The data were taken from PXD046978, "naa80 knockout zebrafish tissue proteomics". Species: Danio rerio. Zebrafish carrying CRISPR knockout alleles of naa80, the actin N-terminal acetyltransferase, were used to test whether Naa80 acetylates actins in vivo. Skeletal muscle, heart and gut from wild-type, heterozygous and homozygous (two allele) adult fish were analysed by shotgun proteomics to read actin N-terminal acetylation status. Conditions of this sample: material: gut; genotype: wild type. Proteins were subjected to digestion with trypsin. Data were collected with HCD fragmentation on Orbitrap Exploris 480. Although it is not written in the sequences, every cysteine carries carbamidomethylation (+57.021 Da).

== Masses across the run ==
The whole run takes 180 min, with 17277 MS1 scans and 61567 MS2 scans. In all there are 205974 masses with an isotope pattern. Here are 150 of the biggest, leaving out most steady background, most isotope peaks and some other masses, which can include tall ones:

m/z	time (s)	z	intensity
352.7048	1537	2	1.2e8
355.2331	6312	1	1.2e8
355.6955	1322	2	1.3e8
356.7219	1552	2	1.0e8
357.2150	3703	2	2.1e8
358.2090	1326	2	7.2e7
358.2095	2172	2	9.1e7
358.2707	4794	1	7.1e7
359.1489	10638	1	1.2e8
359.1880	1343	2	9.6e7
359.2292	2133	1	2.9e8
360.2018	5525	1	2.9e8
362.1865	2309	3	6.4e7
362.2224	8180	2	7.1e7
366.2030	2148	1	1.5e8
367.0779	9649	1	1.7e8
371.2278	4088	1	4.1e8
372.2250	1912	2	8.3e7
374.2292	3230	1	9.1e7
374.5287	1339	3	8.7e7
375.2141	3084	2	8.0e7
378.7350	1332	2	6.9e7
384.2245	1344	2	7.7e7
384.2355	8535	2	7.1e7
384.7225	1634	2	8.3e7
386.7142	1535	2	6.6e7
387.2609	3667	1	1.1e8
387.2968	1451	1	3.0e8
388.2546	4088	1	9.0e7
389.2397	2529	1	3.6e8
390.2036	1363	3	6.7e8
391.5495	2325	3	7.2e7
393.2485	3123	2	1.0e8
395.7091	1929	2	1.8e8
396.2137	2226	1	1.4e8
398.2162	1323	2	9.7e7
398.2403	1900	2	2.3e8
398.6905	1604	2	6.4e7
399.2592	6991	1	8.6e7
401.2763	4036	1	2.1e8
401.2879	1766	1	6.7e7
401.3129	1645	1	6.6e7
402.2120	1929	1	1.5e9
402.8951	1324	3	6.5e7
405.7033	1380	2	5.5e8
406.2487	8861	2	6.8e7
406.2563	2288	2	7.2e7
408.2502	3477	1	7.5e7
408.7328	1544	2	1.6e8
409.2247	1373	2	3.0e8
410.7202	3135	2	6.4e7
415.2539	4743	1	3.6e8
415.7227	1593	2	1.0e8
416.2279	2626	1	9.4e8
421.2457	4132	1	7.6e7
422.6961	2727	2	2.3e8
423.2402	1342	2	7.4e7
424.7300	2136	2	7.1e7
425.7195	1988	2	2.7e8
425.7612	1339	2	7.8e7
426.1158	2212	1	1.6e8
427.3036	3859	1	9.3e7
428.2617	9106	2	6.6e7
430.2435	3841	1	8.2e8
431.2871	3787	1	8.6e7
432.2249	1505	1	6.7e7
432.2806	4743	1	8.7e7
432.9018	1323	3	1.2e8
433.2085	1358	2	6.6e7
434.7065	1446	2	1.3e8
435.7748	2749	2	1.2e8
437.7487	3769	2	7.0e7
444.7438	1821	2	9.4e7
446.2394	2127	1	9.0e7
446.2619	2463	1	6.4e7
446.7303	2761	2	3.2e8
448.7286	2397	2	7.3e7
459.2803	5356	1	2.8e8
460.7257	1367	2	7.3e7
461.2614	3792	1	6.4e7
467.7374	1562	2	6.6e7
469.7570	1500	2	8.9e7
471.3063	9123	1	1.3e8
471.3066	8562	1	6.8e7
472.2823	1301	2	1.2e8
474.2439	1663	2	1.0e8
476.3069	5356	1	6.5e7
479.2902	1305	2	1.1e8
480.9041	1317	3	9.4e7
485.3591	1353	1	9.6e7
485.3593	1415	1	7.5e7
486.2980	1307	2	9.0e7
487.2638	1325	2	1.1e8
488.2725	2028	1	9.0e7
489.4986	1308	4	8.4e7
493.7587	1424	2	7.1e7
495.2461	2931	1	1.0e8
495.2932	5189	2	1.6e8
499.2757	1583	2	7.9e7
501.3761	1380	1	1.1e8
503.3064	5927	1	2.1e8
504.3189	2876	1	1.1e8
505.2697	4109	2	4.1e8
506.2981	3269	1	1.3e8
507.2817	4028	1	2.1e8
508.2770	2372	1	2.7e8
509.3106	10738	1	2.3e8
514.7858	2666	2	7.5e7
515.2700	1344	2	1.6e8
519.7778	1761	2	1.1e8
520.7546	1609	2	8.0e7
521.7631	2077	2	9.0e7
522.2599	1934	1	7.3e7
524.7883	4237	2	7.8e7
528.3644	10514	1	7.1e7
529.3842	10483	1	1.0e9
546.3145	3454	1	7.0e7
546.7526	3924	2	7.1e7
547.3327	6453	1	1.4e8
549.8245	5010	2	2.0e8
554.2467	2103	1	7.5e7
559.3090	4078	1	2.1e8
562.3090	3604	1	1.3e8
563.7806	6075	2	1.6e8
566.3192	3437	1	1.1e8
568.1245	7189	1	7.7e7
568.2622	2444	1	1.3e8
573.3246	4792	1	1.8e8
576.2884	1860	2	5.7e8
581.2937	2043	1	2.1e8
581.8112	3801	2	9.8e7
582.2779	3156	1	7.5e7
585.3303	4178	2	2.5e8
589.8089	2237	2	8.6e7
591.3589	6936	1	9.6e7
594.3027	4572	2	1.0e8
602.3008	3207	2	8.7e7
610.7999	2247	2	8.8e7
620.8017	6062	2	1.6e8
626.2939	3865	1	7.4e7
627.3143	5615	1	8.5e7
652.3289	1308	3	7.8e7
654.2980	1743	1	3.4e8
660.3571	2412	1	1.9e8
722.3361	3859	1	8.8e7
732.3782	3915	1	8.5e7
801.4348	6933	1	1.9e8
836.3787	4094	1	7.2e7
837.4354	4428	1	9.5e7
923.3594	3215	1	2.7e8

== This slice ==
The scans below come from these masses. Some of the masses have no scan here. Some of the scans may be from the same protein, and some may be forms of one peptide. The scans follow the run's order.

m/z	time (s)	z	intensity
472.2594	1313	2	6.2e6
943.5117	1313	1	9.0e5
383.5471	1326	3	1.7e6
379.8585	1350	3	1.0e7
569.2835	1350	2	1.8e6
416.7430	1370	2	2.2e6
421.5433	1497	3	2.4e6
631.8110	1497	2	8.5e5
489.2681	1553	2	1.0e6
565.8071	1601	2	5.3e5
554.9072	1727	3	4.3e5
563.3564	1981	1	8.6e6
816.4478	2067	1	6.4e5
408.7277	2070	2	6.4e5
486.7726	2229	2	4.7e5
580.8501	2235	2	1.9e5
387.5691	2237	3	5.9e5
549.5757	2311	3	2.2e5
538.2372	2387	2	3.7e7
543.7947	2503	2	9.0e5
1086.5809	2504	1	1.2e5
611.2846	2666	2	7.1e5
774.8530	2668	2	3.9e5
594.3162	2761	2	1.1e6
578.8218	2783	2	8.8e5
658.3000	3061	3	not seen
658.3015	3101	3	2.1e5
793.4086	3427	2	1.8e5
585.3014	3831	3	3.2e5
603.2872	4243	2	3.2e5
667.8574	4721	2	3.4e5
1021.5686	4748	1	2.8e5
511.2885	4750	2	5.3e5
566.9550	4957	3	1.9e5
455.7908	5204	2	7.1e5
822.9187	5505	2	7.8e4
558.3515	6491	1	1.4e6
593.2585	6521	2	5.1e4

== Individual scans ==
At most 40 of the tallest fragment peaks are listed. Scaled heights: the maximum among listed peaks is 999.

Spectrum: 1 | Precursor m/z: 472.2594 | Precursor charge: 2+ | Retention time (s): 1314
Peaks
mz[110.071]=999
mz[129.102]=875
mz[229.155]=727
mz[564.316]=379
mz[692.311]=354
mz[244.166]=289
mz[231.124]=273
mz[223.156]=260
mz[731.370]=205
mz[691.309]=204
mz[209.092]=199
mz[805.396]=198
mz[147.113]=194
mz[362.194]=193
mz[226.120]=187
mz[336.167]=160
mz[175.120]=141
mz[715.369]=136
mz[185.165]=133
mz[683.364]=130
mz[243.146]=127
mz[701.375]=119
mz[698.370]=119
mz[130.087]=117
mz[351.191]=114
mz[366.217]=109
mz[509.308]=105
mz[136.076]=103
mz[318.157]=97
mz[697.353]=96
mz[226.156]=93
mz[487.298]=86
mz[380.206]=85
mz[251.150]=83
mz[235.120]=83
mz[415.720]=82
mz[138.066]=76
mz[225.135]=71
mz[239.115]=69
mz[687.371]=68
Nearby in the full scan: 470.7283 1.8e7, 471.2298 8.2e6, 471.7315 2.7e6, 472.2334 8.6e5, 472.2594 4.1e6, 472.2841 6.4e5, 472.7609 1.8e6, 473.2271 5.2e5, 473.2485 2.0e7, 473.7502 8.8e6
Leading candidate: NKHPTHPL
ID confidence: good
Annotated peaks:
229.16 → y2+
366.22 → y3+
564.32 → y5+
701.38 → y6+
351.19 → y6++
243.15 → b2+
380.21 → b3+
715.37 → b6+
683.36 → y6-H2O+
225.14 → b2-H2O+
226.12 → b2-NH3+
362.19 → b3-H2O+
697.35 → b6-H2O+
687.37 → a6+
235.12 → int. HP
239.12 → int. TH
318.16 → int. HPT-H2O
336.17 → int. HPT
110.07 → immonium H

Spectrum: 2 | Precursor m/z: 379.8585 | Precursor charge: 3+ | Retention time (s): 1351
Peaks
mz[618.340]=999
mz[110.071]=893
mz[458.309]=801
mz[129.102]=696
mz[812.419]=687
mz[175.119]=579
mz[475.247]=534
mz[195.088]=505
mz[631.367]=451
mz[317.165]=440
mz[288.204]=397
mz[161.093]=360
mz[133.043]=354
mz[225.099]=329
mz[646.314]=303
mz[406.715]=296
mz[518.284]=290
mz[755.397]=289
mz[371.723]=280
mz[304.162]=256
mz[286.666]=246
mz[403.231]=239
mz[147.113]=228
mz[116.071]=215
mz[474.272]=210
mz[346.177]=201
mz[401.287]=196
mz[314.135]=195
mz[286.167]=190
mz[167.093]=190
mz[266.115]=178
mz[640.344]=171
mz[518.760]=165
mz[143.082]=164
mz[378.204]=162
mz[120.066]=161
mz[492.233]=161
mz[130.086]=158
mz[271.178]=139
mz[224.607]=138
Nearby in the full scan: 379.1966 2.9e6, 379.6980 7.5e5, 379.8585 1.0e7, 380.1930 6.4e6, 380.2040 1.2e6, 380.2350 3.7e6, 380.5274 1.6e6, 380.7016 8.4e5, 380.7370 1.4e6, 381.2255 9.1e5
Leading candidate: TSHGHCGILR
ID confidence: firm
Annotated peaks:
175.12 → y1+
288.20 → y2+
401.29 → y3+
458.31 → y4+
618.34 → y5+
755.40 → y6+
378.20 → y6++
812.42 → y7+
406.72 → y7++
475.25 → y8++
317.17 → y8+++
518.76 → y9++
346.18 → y9+++
271.18 → y2-NH3+
161.09 → a2+
167.09 → int. HG-CO
195.09 → int. HG
225.10 → int. SH
110.07 → immonium H
133.04 → immonium C(cam)

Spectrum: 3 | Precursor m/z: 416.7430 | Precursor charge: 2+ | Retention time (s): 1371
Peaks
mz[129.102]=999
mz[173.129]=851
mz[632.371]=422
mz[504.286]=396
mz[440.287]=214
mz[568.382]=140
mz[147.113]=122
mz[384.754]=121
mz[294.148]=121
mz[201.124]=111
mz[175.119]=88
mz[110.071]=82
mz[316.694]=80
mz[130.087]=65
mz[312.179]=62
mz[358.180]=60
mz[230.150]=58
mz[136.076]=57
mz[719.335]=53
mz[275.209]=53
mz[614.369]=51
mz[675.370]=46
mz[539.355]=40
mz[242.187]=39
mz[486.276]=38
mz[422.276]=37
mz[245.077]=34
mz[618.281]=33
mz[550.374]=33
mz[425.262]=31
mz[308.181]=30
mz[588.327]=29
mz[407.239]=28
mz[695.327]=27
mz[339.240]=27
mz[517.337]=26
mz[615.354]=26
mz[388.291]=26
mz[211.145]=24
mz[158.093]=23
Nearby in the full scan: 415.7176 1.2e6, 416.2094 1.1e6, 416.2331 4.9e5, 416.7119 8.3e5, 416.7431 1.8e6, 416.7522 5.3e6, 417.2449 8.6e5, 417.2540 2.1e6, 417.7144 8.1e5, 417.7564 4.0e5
Leading candidate: SIDEIKK
ID confidence: good
Alternative assignments: LSDELKK, speculative
The fragments do not clearly separate these candidates.
Annotated peaks for the leading candidate:
147.11 → y1+
275.21 → y2+
388.29 → y3+
517.34 → y4+
632.37 → y5+
201.12 → b2+
129.10 → y1-H2O+
130.09 → y1-NH3+
173.13 → a2+

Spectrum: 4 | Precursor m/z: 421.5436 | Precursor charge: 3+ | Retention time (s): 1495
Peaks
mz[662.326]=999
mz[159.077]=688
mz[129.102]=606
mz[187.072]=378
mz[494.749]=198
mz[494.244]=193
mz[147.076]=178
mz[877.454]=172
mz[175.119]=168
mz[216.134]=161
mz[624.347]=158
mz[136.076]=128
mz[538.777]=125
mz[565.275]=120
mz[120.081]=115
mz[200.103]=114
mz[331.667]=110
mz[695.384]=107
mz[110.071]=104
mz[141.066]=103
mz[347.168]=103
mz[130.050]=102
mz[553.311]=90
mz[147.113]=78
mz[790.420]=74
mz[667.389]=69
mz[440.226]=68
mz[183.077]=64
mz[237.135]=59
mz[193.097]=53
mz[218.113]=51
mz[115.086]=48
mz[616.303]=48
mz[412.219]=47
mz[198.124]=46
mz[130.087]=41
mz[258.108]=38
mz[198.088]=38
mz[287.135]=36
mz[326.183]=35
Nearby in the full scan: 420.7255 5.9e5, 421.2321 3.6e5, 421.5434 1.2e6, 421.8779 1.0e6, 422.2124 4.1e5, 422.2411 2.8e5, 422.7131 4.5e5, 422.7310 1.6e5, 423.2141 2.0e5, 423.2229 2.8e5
Leading candidate: DAAQSKPAFGDR
ID confidence: firm
Annotated peaks:
175.12 → y1+
347.17 → y3+
565.28 → y5+
662.33 → y6+
331.67 → y6++
790.42 → y7+
877.45 → y8+
538.78 → y10++
187.07 → b2+
258.11 → b3+
494.75 → y9-NH3++
159.08 → a2+
198.12 → int. SK-H2O
200.10 → int. AQ
216.13 → int. SK
287.14 → int. AQS
120.08 → immonium F

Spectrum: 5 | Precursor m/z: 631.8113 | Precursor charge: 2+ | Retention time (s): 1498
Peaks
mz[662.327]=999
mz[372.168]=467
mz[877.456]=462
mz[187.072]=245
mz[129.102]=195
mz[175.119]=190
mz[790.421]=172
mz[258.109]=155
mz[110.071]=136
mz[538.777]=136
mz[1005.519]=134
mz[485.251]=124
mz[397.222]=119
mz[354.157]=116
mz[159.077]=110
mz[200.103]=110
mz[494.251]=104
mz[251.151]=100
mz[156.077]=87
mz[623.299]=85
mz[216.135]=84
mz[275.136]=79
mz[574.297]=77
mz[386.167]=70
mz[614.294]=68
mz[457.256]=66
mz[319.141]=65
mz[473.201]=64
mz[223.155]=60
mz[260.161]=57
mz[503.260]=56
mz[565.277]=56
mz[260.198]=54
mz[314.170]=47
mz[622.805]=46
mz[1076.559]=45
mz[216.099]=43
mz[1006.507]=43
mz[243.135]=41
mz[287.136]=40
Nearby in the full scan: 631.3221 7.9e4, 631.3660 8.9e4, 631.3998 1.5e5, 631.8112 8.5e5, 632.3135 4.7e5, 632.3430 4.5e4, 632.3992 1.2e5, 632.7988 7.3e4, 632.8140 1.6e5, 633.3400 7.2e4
Same neutral mass as scan 4, in a different charge state and at about the same time. The peaks in common include scan 4's b2+, b3+, y1+, y5+, y6+, y7+, y8+ and y10++.
Leading candidate: DAAQSKPAFGDR
ID confidence: firm
Annotated peaks:
175.12 → y1+
565.28 → y5+
662.33 → y6+
790.42 → y7+
877.46 → y8+
1005.52 → y9+
503.26 → y9++
1076.56 → y10+
538.78 → y10++
574.30 → y11++
187.07 → b2+
258.11 → b3+
386.17 → b4+
473.20 → b5+
494.25 → y9-H2O++
159.08 → a2+
622.81 → parent-H2O++
623.30 → parent-NH3++
200.10 → int. AQ
216.10 → int. QS
216.14 → int. SK
287.14 → int. AQS

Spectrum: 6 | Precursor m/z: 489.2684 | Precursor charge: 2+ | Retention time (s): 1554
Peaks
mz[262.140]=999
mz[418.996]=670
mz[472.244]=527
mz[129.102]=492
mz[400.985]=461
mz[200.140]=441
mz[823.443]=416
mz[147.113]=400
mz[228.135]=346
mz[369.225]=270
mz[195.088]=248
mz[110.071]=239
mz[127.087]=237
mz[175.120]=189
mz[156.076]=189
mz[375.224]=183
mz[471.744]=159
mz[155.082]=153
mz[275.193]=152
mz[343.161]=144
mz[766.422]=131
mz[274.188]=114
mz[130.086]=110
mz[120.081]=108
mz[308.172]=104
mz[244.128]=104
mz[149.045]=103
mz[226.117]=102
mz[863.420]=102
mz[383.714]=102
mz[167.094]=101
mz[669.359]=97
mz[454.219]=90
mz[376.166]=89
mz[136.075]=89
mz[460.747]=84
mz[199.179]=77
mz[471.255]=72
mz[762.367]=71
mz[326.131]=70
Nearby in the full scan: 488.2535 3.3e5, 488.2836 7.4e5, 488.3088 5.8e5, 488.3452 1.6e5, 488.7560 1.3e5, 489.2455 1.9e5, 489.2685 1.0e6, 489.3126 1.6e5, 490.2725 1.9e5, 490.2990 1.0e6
Leading candidate: GPGPSNVPPR
ID confidence: good
Annotated peaks:
175.12 → y1+
369.23 → y3+
766.42 → y7+
383.71 → y7++
823.44 → y8+
460.75 → y9++
155.08 → b2+
127.09 → a2+

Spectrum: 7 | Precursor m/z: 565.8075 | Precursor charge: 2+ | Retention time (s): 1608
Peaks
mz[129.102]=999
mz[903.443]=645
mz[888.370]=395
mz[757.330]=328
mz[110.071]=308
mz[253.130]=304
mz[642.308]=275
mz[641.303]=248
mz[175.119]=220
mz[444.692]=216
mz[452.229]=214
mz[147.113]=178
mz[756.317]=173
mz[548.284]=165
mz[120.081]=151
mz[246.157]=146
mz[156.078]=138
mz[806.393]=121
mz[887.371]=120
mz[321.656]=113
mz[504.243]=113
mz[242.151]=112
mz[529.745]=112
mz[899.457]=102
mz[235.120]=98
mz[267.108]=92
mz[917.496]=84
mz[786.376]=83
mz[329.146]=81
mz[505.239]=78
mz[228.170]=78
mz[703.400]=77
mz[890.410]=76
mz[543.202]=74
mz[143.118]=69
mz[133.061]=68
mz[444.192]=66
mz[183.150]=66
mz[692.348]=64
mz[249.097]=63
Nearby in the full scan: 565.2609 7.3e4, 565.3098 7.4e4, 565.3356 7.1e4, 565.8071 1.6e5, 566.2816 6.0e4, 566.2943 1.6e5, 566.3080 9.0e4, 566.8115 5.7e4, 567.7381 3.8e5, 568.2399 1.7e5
Leading candidate: KVPNTDDLTK
ID confidence: good
Annotated peaks:
147.11 → y1+
692.35 → y6+
806.39 → y7+
903.44 → y8+
452.23 → y8++
228.17 → b2+
129.10 → y1-H2O+

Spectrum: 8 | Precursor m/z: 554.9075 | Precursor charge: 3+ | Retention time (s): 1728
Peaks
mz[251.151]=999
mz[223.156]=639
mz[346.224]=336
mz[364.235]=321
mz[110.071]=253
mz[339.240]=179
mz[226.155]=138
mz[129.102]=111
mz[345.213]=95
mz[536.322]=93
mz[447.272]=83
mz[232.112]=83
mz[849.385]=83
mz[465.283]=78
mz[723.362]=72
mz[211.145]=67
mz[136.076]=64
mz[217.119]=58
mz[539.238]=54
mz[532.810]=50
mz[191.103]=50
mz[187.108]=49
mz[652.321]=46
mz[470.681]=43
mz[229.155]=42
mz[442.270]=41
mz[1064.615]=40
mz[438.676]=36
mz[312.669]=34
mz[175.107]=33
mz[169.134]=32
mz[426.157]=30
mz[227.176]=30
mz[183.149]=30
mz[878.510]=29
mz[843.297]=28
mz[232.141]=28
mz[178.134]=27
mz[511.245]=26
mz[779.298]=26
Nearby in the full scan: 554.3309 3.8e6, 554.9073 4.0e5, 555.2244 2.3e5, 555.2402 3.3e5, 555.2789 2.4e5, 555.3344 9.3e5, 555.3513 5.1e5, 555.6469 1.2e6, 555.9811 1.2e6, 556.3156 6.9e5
Leading candidate: AGCHIIAPSDM(ox)M(ox)DGR
ID confidence: good
Annotated peaks:
232.14 → y2+
843.30 → y7+
470.68 → y8++
426.16 → b4+
539.24 → b5+
652.32 → b6+
723.36 → b7+
779.30 → y7-CH4SO+
511.25 → a5+
110.07 → immonium H

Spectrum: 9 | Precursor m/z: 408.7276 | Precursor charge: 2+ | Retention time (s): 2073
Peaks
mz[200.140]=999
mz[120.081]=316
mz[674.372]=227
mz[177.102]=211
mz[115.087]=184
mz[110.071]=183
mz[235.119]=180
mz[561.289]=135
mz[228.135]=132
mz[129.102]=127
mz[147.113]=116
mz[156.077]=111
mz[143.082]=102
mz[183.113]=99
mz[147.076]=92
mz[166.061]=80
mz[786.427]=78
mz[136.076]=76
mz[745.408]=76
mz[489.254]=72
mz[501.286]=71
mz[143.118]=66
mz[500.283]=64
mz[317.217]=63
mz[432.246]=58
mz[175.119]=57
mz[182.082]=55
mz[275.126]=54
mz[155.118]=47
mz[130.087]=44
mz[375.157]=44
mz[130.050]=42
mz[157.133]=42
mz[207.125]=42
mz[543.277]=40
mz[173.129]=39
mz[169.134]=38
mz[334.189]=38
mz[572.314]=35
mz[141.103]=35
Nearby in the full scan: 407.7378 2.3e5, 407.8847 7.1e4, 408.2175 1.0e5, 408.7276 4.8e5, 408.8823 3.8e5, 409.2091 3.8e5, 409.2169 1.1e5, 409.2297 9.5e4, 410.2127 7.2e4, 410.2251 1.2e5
Leading candidate: AALEDGLK
ID confidence: firm
Annotated peaks:
147.11 → y1+
317.22 → y3+
432.25 → y4+
561.29 → y5+
674.37 → y6+
745.41 → y7+
143.08 → b2+
129.10 → y1-H2O+
130.09 → y1-NH3+
543.28 → y5-H2O+
115.09 → a2+

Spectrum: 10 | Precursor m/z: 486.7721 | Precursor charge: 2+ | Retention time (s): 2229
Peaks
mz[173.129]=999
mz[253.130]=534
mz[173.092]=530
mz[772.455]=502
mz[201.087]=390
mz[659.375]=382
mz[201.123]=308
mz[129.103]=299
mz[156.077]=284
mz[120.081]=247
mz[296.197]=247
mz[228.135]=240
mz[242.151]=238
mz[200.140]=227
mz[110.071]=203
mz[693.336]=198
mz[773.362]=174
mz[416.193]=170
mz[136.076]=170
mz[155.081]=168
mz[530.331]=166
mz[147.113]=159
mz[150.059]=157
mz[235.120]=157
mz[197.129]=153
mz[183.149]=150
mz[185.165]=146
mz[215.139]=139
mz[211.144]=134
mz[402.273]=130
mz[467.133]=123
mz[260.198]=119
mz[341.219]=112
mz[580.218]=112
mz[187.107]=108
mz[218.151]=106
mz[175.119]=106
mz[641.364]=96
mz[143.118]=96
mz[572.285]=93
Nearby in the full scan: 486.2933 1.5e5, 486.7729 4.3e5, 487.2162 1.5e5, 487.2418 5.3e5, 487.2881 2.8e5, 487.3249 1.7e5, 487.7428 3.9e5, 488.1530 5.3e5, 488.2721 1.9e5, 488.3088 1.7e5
Leading candidate: AEIEQALAK
ID confidence: firm
Annotated peaks:
147.11 → y1+
218.15 → y2+
402.27 → y4+
530.33 → y5+
659.38 → y6+
772.46 → y7+
201.09 → b2+
129.10 → y1-H2O+
200.14 → y2-H2O+
201.12 → y2-NH3+
641.36 → y6-H2O+
173.09 → a2+

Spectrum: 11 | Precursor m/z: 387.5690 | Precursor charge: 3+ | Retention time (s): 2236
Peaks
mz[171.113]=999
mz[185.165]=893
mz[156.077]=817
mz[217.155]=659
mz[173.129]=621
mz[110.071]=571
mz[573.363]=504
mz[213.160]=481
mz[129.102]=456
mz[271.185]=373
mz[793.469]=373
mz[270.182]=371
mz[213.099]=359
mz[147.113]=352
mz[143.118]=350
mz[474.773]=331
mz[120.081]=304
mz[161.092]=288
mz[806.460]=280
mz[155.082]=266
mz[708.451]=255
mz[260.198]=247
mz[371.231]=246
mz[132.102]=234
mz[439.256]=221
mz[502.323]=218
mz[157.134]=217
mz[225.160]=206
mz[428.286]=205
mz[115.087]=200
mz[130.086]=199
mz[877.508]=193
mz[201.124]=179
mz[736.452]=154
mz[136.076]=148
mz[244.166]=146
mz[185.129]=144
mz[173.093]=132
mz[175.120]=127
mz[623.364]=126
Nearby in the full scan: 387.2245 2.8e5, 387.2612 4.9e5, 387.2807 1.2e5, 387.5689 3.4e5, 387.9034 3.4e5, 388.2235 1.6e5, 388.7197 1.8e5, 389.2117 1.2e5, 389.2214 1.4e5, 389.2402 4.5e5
Leading candidate: VLAAGGRPIIGH
ID confidence: good
Annotated peaks:
156.08 → y1+
213.10 → y2+
806.46 → y8+
877.51 → y9+
439.26 → y9++
474.77 → y10++
213.16 → b2+
185.17 → a2+
110.07 → immonium H

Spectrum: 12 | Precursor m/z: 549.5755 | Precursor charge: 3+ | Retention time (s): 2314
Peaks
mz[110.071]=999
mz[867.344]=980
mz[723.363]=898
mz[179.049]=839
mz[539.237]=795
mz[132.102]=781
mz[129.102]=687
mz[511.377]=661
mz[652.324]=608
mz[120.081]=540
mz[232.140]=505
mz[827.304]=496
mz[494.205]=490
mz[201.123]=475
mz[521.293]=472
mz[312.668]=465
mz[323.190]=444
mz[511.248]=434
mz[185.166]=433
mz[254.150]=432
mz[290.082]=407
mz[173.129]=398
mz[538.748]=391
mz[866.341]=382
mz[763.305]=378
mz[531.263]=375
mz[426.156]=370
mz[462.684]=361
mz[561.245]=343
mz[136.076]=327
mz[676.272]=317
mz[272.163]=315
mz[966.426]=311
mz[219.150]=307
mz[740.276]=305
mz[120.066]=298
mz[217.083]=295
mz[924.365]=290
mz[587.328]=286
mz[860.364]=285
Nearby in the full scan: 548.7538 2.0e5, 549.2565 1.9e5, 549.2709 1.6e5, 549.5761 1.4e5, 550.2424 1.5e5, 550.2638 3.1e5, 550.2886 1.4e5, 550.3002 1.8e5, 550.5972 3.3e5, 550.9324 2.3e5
Against scan 8, this peptide measures about 16.00 Da lighter. Recurring here: scan 8's b4+, b5+, b6+, b7+ and y2+. Moved by the same mass, divided by the ion's charge: that scan's y7+ to 827.30, y8++ to 462.68.
Leading candidate: AGCHIIAPSDMM(ox)DGR
ID confidence: good
Alternative assignments: AGCHIIAPSDM(ox)MDGR, speculative
The doubt is over which residue is modified.
Annotated peaks for the leading candidate:
232.14 → y2+
494.21 → y4+
740.28 → y6+
827.30 → y7+
924.37 → y8+
462.68 → y8++
426.16 → b4+
539.24 → b5+
652.32 → b6+
723.36 → b7+
561.25 → y5-CH4SO+
676.27 → y6-CH4SO+
763.31 → y7-CH4SO+
860.36 → y8-CH4SO+
511.25 → a5+
110.07 → immonium H

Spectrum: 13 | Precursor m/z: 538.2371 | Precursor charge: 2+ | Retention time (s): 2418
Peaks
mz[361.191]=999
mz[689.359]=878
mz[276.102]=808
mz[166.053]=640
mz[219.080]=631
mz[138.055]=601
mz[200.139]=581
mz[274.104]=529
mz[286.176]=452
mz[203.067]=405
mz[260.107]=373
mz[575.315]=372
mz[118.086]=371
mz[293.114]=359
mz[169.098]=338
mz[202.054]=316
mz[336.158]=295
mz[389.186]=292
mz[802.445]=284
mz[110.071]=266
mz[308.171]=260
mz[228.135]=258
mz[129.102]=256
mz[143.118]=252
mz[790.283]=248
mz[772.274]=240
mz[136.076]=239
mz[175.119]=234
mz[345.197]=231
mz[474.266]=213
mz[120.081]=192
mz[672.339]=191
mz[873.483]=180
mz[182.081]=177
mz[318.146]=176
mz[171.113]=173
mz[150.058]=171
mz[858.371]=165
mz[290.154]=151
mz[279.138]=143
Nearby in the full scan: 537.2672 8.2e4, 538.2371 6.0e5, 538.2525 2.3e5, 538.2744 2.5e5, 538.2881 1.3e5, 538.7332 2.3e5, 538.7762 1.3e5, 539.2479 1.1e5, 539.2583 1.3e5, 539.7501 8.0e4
Leading candidate: GSGADADDTPAV
ID confidence: tentative
Annotated peaks:
118.09 → y1+
286.18 → y3+
790.28 → b9+
171.11 → y2-H2O+
772.27 → b9-H2O+

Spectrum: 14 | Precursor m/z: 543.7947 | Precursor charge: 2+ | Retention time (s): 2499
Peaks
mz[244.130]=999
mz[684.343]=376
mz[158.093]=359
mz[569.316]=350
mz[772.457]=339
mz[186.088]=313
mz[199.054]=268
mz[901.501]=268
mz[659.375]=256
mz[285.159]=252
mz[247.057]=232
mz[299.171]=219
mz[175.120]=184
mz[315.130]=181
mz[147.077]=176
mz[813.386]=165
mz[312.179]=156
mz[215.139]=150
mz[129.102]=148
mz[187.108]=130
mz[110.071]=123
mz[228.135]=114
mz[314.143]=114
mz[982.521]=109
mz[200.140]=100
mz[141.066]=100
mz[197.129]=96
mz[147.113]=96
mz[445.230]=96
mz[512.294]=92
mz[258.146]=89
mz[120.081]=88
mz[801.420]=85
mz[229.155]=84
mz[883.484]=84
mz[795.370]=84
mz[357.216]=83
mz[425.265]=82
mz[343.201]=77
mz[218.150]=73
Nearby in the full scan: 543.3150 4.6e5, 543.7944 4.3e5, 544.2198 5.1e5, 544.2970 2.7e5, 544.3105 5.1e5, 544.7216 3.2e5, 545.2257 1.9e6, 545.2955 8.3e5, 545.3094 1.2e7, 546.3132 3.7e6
Relative to scan 10, the neutral mass is about 114.05 Da heavier. Recurring here: that scan's y1+, y2+, y6+ and y7+. Moved by the same mass: that scan's b2+ to 315.13 (b3+ here).
Leading candidate: NAEIEQALAK
ID confidence: firm
Annotated peaks:
147.11 → y1+
218.15 → y2+
659.38 → y6+
772.46 → y7+
901.50 → y8+
186.09 → b2+
315.13 → b3+
129.10 → y1-H2O+
200.14 → y2-H2O+
883.48 → y8-H2O+
158.09 → a2+

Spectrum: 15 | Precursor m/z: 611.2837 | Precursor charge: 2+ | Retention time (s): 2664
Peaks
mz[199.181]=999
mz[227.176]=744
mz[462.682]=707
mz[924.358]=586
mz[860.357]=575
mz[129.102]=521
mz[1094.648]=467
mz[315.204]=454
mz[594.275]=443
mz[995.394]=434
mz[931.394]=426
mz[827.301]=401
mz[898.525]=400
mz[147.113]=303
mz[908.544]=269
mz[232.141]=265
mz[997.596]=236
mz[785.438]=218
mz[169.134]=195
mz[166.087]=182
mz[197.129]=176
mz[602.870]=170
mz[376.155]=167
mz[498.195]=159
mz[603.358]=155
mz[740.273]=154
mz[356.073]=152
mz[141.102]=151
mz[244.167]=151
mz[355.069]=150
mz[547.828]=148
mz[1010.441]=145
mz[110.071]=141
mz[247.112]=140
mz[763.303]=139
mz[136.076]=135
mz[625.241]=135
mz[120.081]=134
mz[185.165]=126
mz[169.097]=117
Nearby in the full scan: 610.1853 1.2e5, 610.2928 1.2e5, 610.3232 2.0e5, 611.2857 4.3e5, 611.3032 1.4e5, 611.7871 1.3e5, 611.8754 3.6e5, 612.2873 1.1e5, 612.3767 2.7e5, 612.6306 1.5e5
Against scan 12, this peptide measures about 425.15 Da lighter. Recurring here: that scan's y2+, y6+, y7+, y8+ and y8++. Moved by the same mass: that scan's b6+ to 227.18 (b2+ here).
Leading candidate: IIAPSDMM(ox)DGR
ID confidence: tentative
Alternative assignments: IIAPSDM(ox)MDGR, tentative
The doubt is over which residue is modified.
Annotated peaks for the leading candidate:
232.14 → y2+
625.24 → y5+
740.27 → y6+
827.30 → y7+
924.36 → y8+
462.68 → y8++
995.39 → y9+
498.20 → y9++
227.18 → b2+
763.30 → y7-CH4SO+
860.36 → y8-CH4SO+
931.39 → y9-CH4SO+
199.18 → a2+

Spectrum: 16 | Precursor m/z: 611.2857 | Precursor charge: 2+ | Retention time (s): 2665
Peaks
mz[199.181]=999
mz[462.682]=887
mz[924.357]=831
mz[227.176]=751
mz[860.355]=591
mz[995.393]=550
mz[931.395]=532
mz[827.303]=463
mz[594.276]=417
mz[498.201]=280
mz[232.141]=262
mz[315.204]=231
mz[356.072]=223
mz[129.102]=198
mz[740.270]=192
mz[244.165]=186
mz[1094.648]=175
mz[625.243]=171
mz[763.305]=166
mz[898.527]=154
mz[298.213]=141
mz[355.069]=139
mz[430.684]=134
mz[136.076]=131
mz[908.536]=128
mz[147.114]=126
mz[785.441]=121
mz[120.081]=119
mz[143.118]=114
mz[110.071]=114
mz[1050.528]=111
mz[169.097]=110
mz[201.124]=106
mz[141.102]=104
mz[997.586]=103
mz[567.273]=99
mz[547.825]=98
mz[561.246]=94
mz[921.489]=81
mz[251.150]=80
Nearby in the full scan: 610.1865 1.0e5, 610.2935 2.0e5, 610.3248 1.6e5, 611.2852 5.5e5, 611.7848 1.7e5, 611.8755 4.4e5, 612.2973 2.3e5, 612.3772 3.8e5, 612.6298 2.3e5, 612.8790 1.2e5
Compared with scan 12, this peptide measures about 425.15 Da lighter. Shared peaks include scan 12's y2+, y6+, y7+, y8+ and y8++. Moved by the same mass: that scan's b6+ to 227.18 (b2+ here), b7+ to 298.21 (b3+ here).
Leading candidate: IIAPSDMM(ox)DGR
ID confidence: tentative
Alternative assignments: IIAPSDM(ox)MDGR, speculative
The doubt is over which residue is modified.
Annotated peaks for the leading candidate:
232.14 → y2+
625.24 → y5+
740.27 → y6+
827.30 → y7+
924.36 → y8+
462.68 → y8++
995.39 → y9+
498.20 → y9++
227.18 → b2+
298.21 → b3+
561.25 → y5-CH4SO+
763.31 → y7-CH4SO+
860.36 → y8-CH4SO+
430.68 → y8-CH4SO++
931.40 → y9-CH4SO+
199.18 → a2+
141.10 → int. AP-CO
169.10 → int. AP

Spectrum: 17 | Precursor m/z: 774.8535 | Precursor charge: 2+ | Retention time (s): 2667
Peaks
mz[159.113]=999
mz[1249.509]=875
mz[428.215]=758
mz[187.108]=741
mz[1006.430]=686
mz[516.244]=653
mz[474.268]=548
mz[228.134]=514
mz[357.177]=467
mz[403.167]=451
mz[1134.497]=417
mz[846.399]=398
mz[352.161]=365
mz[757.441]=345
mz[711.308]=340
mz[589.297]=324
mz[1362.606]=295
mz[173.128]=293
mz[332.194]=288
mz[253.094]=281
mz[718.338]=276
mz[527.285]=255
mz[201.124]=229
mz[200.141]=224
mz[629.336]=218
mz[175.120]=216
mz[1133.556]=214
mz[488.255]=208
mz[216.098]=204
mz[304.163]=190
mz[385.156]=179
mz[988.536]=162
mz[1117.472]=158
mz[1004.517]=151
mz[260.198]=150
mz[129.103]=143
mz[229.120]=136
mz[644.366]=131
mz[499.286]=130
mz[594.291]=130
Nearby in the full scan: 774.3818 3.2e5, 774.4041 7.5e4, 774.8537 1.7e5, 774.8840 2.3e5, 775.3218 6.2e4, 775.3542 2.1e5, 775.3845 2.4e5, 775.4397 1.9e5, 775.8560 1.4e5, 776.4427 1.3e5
Leading candidate: SVIDQCQEDGIER
ID confidence: firm
Annotated peaks:
175.12 → y1+
304.16 → y2+
474.27 → y4+
589.30 → y5+
718.34 → y6+
846.40 → y7+
1006.43 → y8+
1134.50 → y9+
1249.51 → y10+
1362.61 → y11+
187.11 → b2+
1117.47 → y9-NH3+
159.11 → a2+
201.12 → int. ID-CO
229.12 → int. ID
357.18 → int. IDQ

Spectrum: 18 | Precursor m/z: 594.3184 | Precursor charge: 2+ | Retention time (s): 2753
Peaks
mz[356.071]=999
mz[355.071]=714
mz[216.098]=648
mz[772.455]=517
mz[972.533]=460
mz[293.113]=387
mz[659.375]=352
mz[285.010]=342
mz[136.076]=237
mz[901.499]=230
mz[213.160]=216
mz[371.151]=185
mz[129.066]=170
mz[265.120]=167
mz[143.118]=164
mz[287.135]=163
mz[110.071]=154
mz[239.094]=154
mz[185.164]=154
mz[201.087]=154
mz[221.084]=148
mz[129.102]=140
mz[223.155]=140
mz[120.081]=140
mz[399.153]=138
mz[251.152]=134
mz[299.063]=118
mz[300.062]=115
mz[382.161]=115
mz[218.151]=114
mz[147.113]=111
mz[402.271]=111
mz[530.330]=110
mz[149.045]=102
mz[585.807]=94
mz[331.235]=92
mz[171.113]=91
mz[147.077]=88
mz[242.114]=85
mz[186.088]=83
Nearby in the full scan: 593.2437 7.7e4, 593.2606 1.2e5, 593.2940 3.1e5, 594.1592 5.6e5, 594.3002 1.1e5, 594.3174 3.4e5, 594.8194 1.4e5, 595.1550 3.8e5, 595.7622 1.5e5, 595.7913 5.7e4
Compared with scan 14, this peptide measures about 101.05 Da heavier. The peaks in common include that scan's y1+, y2+, y6+, y7+ and y8+. Moved by the same mass: scan 14's b2+ to 287.14 (b3+ here).
Leading candidate: TNAEIEQALAK
ID confidence: firm
Annotated peaks:
147.11 → y1+
218.15 → y2+
331.24 → y3+
402.27 → y4+
530.33 → y5+
659.38 → y6+
772.46 → y7+
901.50 → y8+
972.53 → y9+
216.10 → b2+
287.14 → b3+
129.10 → y1-H2O+
399.15 → b4-NH3+
585.81 → parent-NH3++

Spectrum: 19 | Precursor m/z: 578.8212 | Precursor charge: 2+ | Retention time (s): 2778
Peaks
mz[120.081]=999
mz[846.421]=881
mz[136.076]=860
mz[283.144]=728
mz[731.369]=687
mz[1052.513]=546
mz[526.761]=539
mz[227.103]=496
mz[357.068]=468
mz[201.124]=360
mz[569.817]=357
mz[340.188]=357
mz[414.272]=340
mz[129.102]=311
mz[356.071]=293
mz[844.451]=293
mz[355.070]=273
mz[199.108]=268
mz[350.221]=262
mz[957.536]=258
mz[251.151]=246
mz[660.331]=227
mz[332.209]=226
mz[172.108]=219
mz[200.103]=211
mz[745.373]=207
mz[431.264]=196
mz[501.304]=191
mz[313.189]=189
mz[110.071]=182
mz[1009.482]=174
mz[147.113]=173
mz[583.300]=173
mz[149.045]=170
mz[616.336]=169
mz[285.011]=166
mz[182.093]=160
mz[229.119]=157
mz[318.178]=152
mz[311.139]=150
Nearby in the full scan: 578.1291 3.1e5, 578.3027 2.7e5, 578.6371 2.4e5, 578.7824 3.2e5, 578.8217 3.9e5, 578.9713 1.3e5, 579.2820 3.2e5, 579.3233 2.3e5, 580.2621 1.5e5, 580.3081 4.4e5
Leading candidate: QALIANDLGNK
ID confidence: firm
Annotated peaks:
147.11 → y1+
318.18 → y3+
431.26 → y4+
660.33 → y6+
731.37 → y7+
844.45 → y8+
957.54 → y9+
200.10 → b2+
313.19 → b3+
129.10 → y1-H2O+
182.09 → b2-H2O+
172.11 → a2+
569.82 → parent-H2O++

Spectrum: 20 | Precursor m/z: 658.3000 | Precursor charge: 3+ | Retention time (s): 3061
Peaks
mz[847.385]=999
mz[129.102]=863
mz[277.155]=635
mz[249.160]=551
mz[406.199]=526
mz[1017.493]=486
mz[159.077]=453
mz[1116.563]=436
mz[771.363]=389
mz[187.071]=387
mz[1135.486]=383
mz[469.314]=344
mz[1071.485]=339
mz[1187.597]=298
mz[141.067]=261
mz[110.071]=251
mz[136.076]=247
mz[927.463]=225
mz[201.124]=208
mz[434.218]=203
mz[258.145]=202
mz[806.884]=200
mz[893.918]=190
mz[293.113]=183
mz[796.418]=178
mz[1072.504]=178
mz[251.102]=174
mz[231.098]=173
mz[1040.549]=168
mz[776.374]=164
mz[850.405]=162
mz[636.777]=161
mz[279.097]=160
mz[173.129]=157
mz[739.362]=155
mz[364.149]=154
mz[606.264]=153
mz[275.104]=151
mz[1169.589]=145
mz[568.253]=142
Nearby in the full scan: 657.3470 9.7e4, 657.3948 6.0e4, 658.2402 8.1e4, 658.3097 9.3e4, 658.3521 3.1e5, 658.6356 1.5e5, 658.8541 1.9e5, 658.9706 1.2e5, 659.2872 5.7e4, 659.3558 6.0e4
Leading candidate: GESSAGLVHPM(ox)DGIGDVCR
ID confidence: firm
Annotated peaks:
434.22 → y3+
606.26 → y5+
776.37 → y7+
1135.49 → y10+
568.25 → y10++
636.78 → y11++
771.36 → y14++
806.88 → y15++
850.41 → y16++
893.92 → y17++
187.07 → b2+
1071.49 → y10-CH4SO+
739.36 → y14-CH4SO++
159.08 → a2+
110.07 → immonium H

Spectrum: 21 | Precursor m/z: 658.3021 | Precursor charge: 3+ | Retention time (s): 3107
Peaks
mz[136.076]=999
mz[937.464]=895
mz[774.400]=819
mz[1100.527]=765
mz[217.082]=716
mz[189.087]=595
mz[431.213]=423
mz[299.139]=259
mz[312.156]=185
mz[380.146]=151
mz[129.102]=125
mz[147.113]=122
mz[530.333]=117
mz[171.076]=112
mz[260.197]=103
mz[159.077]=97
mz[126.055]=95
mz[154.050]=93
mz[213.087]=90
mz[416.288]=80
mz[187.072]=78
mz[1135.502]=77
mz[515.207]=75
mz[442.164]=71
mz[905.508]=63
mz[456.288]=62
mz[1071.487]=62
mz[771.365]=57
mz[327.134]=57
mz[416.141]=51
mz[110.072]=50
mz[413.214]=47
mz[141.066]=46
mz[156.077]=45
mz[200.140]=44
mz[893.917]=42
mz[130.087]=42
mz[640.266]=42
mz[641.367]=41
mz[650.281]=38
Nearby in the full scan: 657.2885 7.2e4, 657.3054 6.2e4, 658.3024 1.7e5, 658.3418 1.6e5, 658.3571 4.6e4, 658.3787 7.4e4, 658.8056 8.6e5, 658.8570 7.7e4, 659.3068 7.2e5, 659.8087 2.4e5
Leading candidate: unidentified

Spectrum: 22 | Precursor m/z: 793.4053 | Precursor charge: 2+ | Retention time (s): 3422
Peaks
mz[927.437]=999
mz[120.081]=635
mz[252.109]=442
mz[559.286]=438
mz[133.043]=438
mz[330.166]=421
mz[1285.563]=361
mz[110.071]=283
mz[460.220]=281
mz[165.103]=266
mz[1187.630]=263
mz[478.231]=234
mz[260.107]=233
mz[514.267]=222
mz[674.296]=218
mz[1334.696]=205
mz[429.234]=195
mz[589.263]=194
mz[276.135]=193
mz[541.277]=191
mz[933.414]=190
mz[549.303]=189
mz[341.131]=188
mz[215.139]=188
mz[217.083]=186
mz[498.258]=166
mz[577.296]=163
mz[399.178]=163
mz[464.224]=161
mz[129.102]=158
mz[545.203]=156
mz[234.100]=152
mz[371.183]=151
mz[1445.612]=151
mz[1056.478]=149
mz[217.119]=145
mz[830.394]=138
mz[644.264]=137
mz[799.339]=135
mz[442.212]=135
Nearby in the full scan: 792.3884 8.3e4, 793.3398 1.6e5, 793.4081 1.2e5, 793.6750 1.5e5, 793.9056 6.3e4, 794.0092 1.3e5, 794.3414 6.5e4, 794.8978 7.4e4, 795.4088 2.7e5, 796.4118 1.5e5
Leading candidate: GGHFTNAEIEQALAK
ID confidence: tentative
Annotated peaks:
1187.63 → y11+
1334.70 → y12+
252.11 → b3+
399.18 → b4+
927.44 → b9+
464.22 → b9++
1056.48 → b10+
129.10 → y1-H2O+
234.10 → b3-H2O+
371.18 → a4+
110.07 → immonium H
120.08 → immonium F

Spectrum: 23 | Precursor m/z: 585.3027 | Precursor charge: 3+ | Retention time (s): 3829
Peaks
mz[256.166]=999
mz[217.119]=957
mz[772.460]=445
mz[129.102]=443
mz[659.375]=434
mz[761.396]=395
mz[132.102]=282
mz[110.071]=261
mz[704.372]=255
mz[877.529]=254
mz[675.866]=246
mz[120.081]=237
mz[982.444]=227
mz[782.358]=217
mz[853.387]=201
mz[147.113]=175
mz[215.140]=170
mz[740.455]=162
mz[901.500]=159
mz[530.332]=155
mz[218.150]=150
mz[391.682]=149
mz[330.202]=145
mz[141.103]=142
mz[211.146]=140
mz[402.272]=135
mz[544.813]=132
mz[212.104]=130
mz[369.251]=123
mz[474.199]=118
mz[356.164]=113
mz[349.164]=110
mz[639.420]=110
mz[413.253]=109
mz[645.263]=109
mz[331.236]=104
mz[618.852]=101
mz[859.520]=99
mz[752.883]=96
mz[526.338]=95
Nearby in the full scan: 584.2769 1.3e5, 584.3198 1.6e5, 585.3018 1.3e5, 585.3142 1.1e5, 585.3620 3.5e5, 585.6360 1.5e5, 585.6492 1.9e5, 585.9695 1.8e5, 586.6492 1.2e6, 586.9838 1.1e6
Compared with scan 18, this peptide measures about 566.26 Da heavier. Recurring here: scan 18's y1+, y2+, y3+, y4+, y5+, y6+, y7+ and y8+. Shifted by that mass: that scan's b2+ to 782.36 (b8+ here), b3+ to 853.39 (b9+ here).
Leading candidate: APGGHFTNAEIEQALAK
ID confidence: firm
Annotated peaks:
147.11 → y1+
218.15 → y2+
331.24 → y3+
402.27 → y4+
530.33 → y5+
659.38 → y6+
772.46 → y7+
901.50 → y8+
782.36 → b8+
391.68 → b8++
853.39 → b9+
982.44 → b10+
129.10 → y1-H2O+
141.10 → a2+
212.10 → int. PGG
256.17 → int. ALA
349.16 → int. PGGH
110.07 → immonium H
120.08 → immonium F

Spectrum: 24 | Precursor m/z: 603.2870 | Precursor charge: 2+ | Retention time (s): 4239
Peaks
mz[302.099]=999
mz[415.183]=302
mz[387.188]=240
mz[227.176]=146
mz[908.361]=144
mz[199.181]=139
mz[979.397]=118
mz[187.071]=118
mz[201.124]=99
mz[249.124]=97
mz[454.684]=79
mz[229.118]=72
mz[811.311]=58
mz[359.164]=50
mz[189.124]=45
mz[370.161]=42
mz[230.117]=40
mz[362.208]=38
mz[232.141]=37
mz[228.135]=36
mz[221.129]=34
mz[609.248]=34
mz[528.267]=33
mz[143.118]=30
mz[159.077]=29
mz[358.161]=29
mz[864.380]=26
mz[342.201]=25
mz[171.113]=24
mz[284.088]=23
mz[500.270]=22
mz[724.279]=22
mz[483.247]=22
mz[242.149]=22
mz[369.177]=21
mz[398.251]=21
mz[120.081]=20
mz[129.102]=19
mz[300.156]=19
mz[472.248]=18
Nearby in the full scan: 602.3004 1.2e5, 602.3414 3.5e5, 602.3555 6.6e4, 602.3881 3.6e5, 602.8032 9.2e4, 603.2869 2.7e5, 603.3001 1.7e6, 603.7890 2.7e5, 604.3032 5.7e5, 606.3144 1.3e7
Leading candidate: IIAPSDMMDGR
ID confidence: firm
Annotated peaks:
232.14 → y2+
609.25 → y5+
724.28 → y6+
811.31 → y7+
908.36 → y8+
454.68 → y8++
979.40 → y9+
227.18 → b2+
199.18 → a2+

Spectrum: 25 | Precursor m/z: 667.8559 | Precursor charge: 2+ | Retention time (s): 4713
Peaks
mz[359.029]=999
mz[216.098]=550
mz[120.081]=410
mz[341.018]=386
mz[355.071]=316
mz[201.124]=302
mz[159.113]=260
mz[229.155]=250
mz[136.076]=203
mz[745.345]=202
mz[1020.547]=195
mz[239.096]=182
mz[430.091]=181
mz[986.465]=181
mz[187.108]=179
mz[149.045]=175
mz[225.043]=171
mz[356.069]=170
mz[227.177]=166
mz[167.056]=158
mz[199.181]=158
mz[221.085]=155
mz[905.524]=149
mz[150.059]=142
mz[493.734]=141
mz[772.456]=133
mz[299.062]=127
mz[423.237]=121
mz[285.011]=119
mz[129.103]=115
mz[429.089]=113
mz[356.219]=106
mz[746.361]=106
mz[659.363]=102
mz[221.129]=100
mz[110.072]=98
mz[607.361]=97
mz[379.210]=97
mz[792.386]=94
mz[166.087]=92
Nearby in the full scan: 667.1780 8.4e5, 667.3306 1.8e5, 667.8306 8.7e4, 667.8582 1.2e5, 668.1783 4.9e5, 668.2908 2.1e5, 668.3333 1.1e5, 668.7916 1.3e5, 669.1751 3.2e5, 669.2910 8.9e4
Leading candidate: FTNAEIEQALAK
ID confidence: tentative
Annotated peaks:
659.36 → y6+
772.46 → y7+
129.10 → y1-H2O+
201.12 → y2-NH3+
986.47 → b9-H2O+
221.13 → a2+
120.08 → immonium F

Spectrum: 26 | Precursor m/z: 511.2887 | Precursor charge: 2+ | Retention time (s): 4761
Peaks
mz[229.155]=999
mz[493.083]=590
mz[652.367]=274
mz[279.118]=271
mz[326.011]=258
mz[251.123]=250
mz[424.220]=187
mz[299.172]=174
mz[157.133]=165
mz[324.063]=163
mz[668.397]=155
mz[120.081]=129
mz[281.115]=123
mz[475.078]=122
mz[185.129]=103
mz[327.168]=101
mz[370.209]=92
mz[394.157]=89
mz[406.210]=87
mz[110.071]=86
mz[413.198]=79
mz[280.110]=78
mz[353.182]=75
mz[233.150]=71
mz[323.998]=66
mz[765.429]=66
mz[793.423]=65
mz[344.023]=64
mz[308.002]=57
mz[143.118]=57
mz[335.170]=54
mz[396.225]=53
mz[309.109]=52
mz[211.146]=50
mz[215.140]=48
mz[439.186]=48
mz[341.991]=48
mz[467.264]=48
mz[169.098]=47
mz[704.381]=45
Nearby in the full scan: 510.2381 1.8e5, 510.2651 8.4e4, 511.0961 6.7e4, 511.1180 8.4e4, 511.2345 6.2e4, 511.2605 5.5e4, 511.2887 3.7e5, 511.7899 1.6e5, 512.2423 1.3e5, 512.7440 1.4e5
Leading candidate: ALNAPPGTAPI
ID confidence: firm
Annotated peaks:
229.16 → y2+
652.37 → y7+
185.13 → b2+
299.17 → b3+
370.21 → b4+
467.26 → b5+
793.42 → b9+
211.15 → y2-H2O+
353.18 → b4-NH3+
704.38 → b8-H2O+
157.13 → a2+
765.43 → a9+
327.17 → int. PGTA
396.23 → int. LNAP
424.22 → int. PPGTA

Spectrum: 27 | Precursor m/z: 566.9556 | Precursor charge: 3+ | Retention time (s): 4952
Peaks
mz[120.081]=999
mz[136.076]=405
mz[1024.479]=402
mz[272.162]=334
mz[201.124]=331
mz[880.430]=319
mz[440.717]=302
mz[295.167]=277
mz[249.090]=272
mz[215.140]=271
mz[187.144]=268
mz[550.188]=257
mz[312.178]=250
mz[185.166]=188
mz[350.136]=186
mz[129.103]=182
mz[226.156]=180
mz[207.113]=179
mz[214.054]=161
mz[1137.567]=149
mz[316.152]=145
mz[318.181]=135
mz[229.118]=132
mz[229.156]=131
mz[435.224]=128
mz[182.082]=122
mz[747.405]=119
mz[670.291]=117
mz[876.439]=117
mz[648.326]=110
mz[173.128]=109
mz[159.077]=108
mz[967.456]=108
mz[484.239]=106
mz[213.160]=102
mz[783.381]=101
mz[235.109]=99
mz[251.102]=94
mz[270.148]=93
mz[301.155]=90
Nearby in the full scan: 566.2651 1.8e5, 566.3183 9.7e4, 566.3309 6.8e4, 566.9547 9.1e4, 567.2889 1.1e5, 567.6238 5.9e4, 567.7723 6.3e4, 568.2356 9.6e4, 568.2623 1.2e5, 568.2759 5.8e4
Leading candidate: FSDIVIGSPLENDHR
ID confidence: firm
Annotated peaks:
312.18 → y2+
670.29 → y5+
783.38 → y6+
880.43 → y7+
440.72 → y7++
967.46 → y8+
484.24 → y8++
1024.48 → y9+
1137.57 → y10+
235.11 → b2+
350.14 → b3+
207.11 → a2+
185.17 → int. IV-CO
201.12 → int. DI-CO
213.16 → int. IV
229.12 → int. DI
316.15 → int. SDI
120.08 → immonium F

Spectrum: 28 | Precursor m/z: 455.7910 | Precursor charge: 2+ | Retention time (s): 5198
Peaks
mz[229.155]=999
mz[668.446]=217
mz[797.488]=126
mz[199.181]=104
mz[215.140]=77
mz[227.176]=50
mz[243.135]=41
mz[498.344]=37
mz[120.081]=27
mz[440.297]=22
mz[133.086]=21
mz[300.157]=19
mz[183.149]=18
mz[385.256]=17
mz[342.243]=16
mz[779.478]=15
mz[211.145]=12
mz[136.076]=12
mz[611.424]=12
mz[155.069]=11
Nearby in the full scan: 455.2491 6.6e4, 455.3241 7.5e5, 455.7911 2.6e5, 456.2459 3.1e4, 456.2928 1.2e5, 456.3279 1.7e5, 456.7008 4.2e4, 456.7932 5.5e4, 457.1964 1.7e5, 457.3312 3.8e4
Leading candidate: IEGLLRPL
ID confidence: firm
Annotated peaks:
229.16 → y2+
385.26 → y3+
498.34 → y4+
611.42 → y5+
668.45 → y6+
797.49 → y7+
243.14 → b2+
300.16 → b3+
779.48 → b7+
211.15 → y2-H2O+
215.14 → a2+
199.18 → int. LL-CO
227.18 → int. LL
440.30 → int. GLLR

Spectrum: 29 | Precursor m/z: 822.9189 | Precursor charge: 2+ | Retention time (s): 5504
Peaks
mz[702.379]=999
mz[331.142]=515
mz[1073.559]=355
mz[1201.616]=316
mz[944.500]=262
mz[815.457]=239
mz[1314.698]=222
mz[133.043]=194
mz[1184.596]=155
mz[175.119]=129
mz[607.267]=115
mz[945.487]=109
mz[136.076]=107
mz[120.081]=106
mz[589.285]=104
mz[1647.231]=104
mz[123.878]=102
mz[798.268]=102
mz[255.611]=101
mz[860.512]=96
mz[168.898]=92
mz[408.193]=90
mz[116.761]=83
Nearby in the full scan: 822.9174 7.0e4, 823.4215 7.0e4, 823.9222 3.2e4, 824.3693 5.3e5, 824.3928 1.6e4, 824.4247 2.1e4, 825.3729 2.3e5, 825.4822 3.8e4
Leading candidate: LGCLQEEIPTDTLR
ID confidence: firm
Annotated peaks:
175.12 → y1+
702.38 → y6+
815.46 → y7+
944.50 → y8+
1073.56 → y9+
1201.62 → y10+
1314.70 → y11+
331.14 → b3+
1184.60 → y10-NH3+
133.04 → immonium C(cam)

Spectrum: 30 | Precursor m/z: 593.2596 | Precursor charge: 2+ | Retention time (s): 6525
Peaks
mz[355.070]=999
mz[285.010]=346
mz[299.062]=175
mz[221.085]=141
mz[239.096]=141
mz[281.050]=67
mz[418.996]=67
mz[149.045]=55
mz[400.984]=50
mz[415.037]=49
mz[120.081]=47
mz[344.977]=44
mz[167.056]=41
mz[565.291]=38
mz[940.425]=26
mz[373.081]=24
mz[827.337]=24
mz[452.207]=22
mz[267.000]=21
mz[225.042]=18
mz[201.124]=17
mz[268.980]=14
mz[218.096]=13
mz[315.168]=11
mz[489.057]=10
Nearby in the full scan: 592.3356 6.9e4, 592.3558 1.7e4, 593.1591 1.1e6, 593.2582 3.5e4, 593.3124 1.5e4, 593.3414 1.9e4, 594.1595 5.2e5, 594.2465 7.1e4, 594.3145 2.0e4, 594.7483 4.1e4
Leading candidate: unidentified

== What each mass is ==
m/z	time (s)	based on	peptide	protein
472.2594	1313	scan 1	NKHPTHPL	alad
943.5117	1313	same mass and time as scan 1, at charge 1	NKHPTHPL	alad
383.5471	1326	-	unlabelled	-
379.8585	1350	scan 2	TSHGHCGILR	alad
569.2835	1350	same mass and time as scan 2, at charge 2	TSHGHCGILR	alad
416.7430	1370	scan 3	SIDEIKK	itga1
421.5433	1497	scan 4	DAAQSKPAFGDR	alad
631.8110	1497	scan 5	DAAQSKPAFGDR	alad
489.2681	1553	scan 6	GPGPSNVPPR	agxtb
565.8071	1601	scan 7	KVPNTDDLTK	cyp27a2
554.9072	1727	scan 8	AGCHIIAPSDM(ox)M(ox)DGR	alad
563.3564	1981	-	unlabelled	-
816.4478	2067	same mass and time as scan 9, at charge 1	AALEDGLK	agxtb
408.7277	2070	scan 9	AALEDGLK	agxtb
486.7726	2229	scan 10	AEIEQALAK	agxtb
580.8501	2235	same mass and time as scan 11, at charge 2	VLAAGGRPIIGH	agxtb
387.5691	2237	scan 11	VLAAGGRPIIGH	agxtb
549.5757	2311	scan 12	AGCHIIAPSDMM(ox)DGR (site uncertain)	alad
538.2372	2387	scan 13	GSGADADDTPAV (uncertain)	alad, if the peptide is right
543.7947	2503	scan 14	NAEIEQALAK	agxtb
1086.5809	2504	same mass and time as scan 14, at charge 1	NAEIEQALAK	agxtb
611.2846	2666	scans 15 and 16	IIAPSDMM(ox)DGR (site uncertain)	alad
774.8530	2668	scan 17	SVIDQCQEDGIER	itga1
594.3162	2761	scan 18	TNAEIEQALAK	agxtb
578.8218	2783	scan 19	QALIANDLGNK	alad
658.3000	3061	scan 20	GESSAGLVHPM(ox)DGIGDVCR	agxtb
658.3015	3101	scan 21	unlabelled	-
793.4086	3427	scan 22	GGHFTNAEIEQALAK (uncertain)	agxtb, if the peptide is right
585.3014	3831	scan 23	APGGHFTNAEIEQALAK	agxtb
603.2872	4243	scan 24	IIAPSDMMDGR	alad
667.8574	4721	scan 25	FTNAEIEQALAK (uncertain)	agxtb, if the peptide is right
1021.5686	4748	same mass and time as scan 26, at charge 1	ALNAPPGTAPI	agxtb
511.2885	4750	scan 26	ALNAPPGTAPI	agxtb
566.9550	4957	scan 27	FSDIVIGSPLENDHR	itga1
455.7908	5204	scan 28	IEGLLRPL	alad
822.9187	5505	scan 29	LGCLQEEIPTDTLR	cyp27a2
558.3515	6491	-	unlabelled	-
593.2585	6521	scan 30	unlabelled	-

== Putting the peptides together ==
- Scans 1, 2, 4, 5, 8, 12, 15, 16, 19, 24 and 28: 7 peptides of Delta-aminolevulinic acid dehydratase (alad, Q568L9). These scans cover residues 63-70, 129-138, 162-176, 182-192, 212-223 and 268-275 of its 331 residues. Scan 13 may belong here too.
- Scans 3, 17 and 27: 3 peptides of Integrin alpha-1 isoform X1 (itga1, A0A8M9QKV2). These scans cover residues 286-298, 313-319 and 583-597 of its 1183 residues.
- Scans 6, 9, 10, 11, 14, 18, 20, 23 and 26: 9 peptides of Alanine--glyoxylate aminotransferase (agxtb, Q6PHK4). These scans cover residues 57-78, 159-175, 186-204, 240-250 and 409-416 of its 423 residues. Scans 22 and 25 may belong here too.
- Scans 7 and 29: 2 peptides of Sterol 26-hydroxylase, mitochondrial (cyp27a2, A0AC58JTG1). These scans cover residues 273-286 and 417-426 of its 573 residues.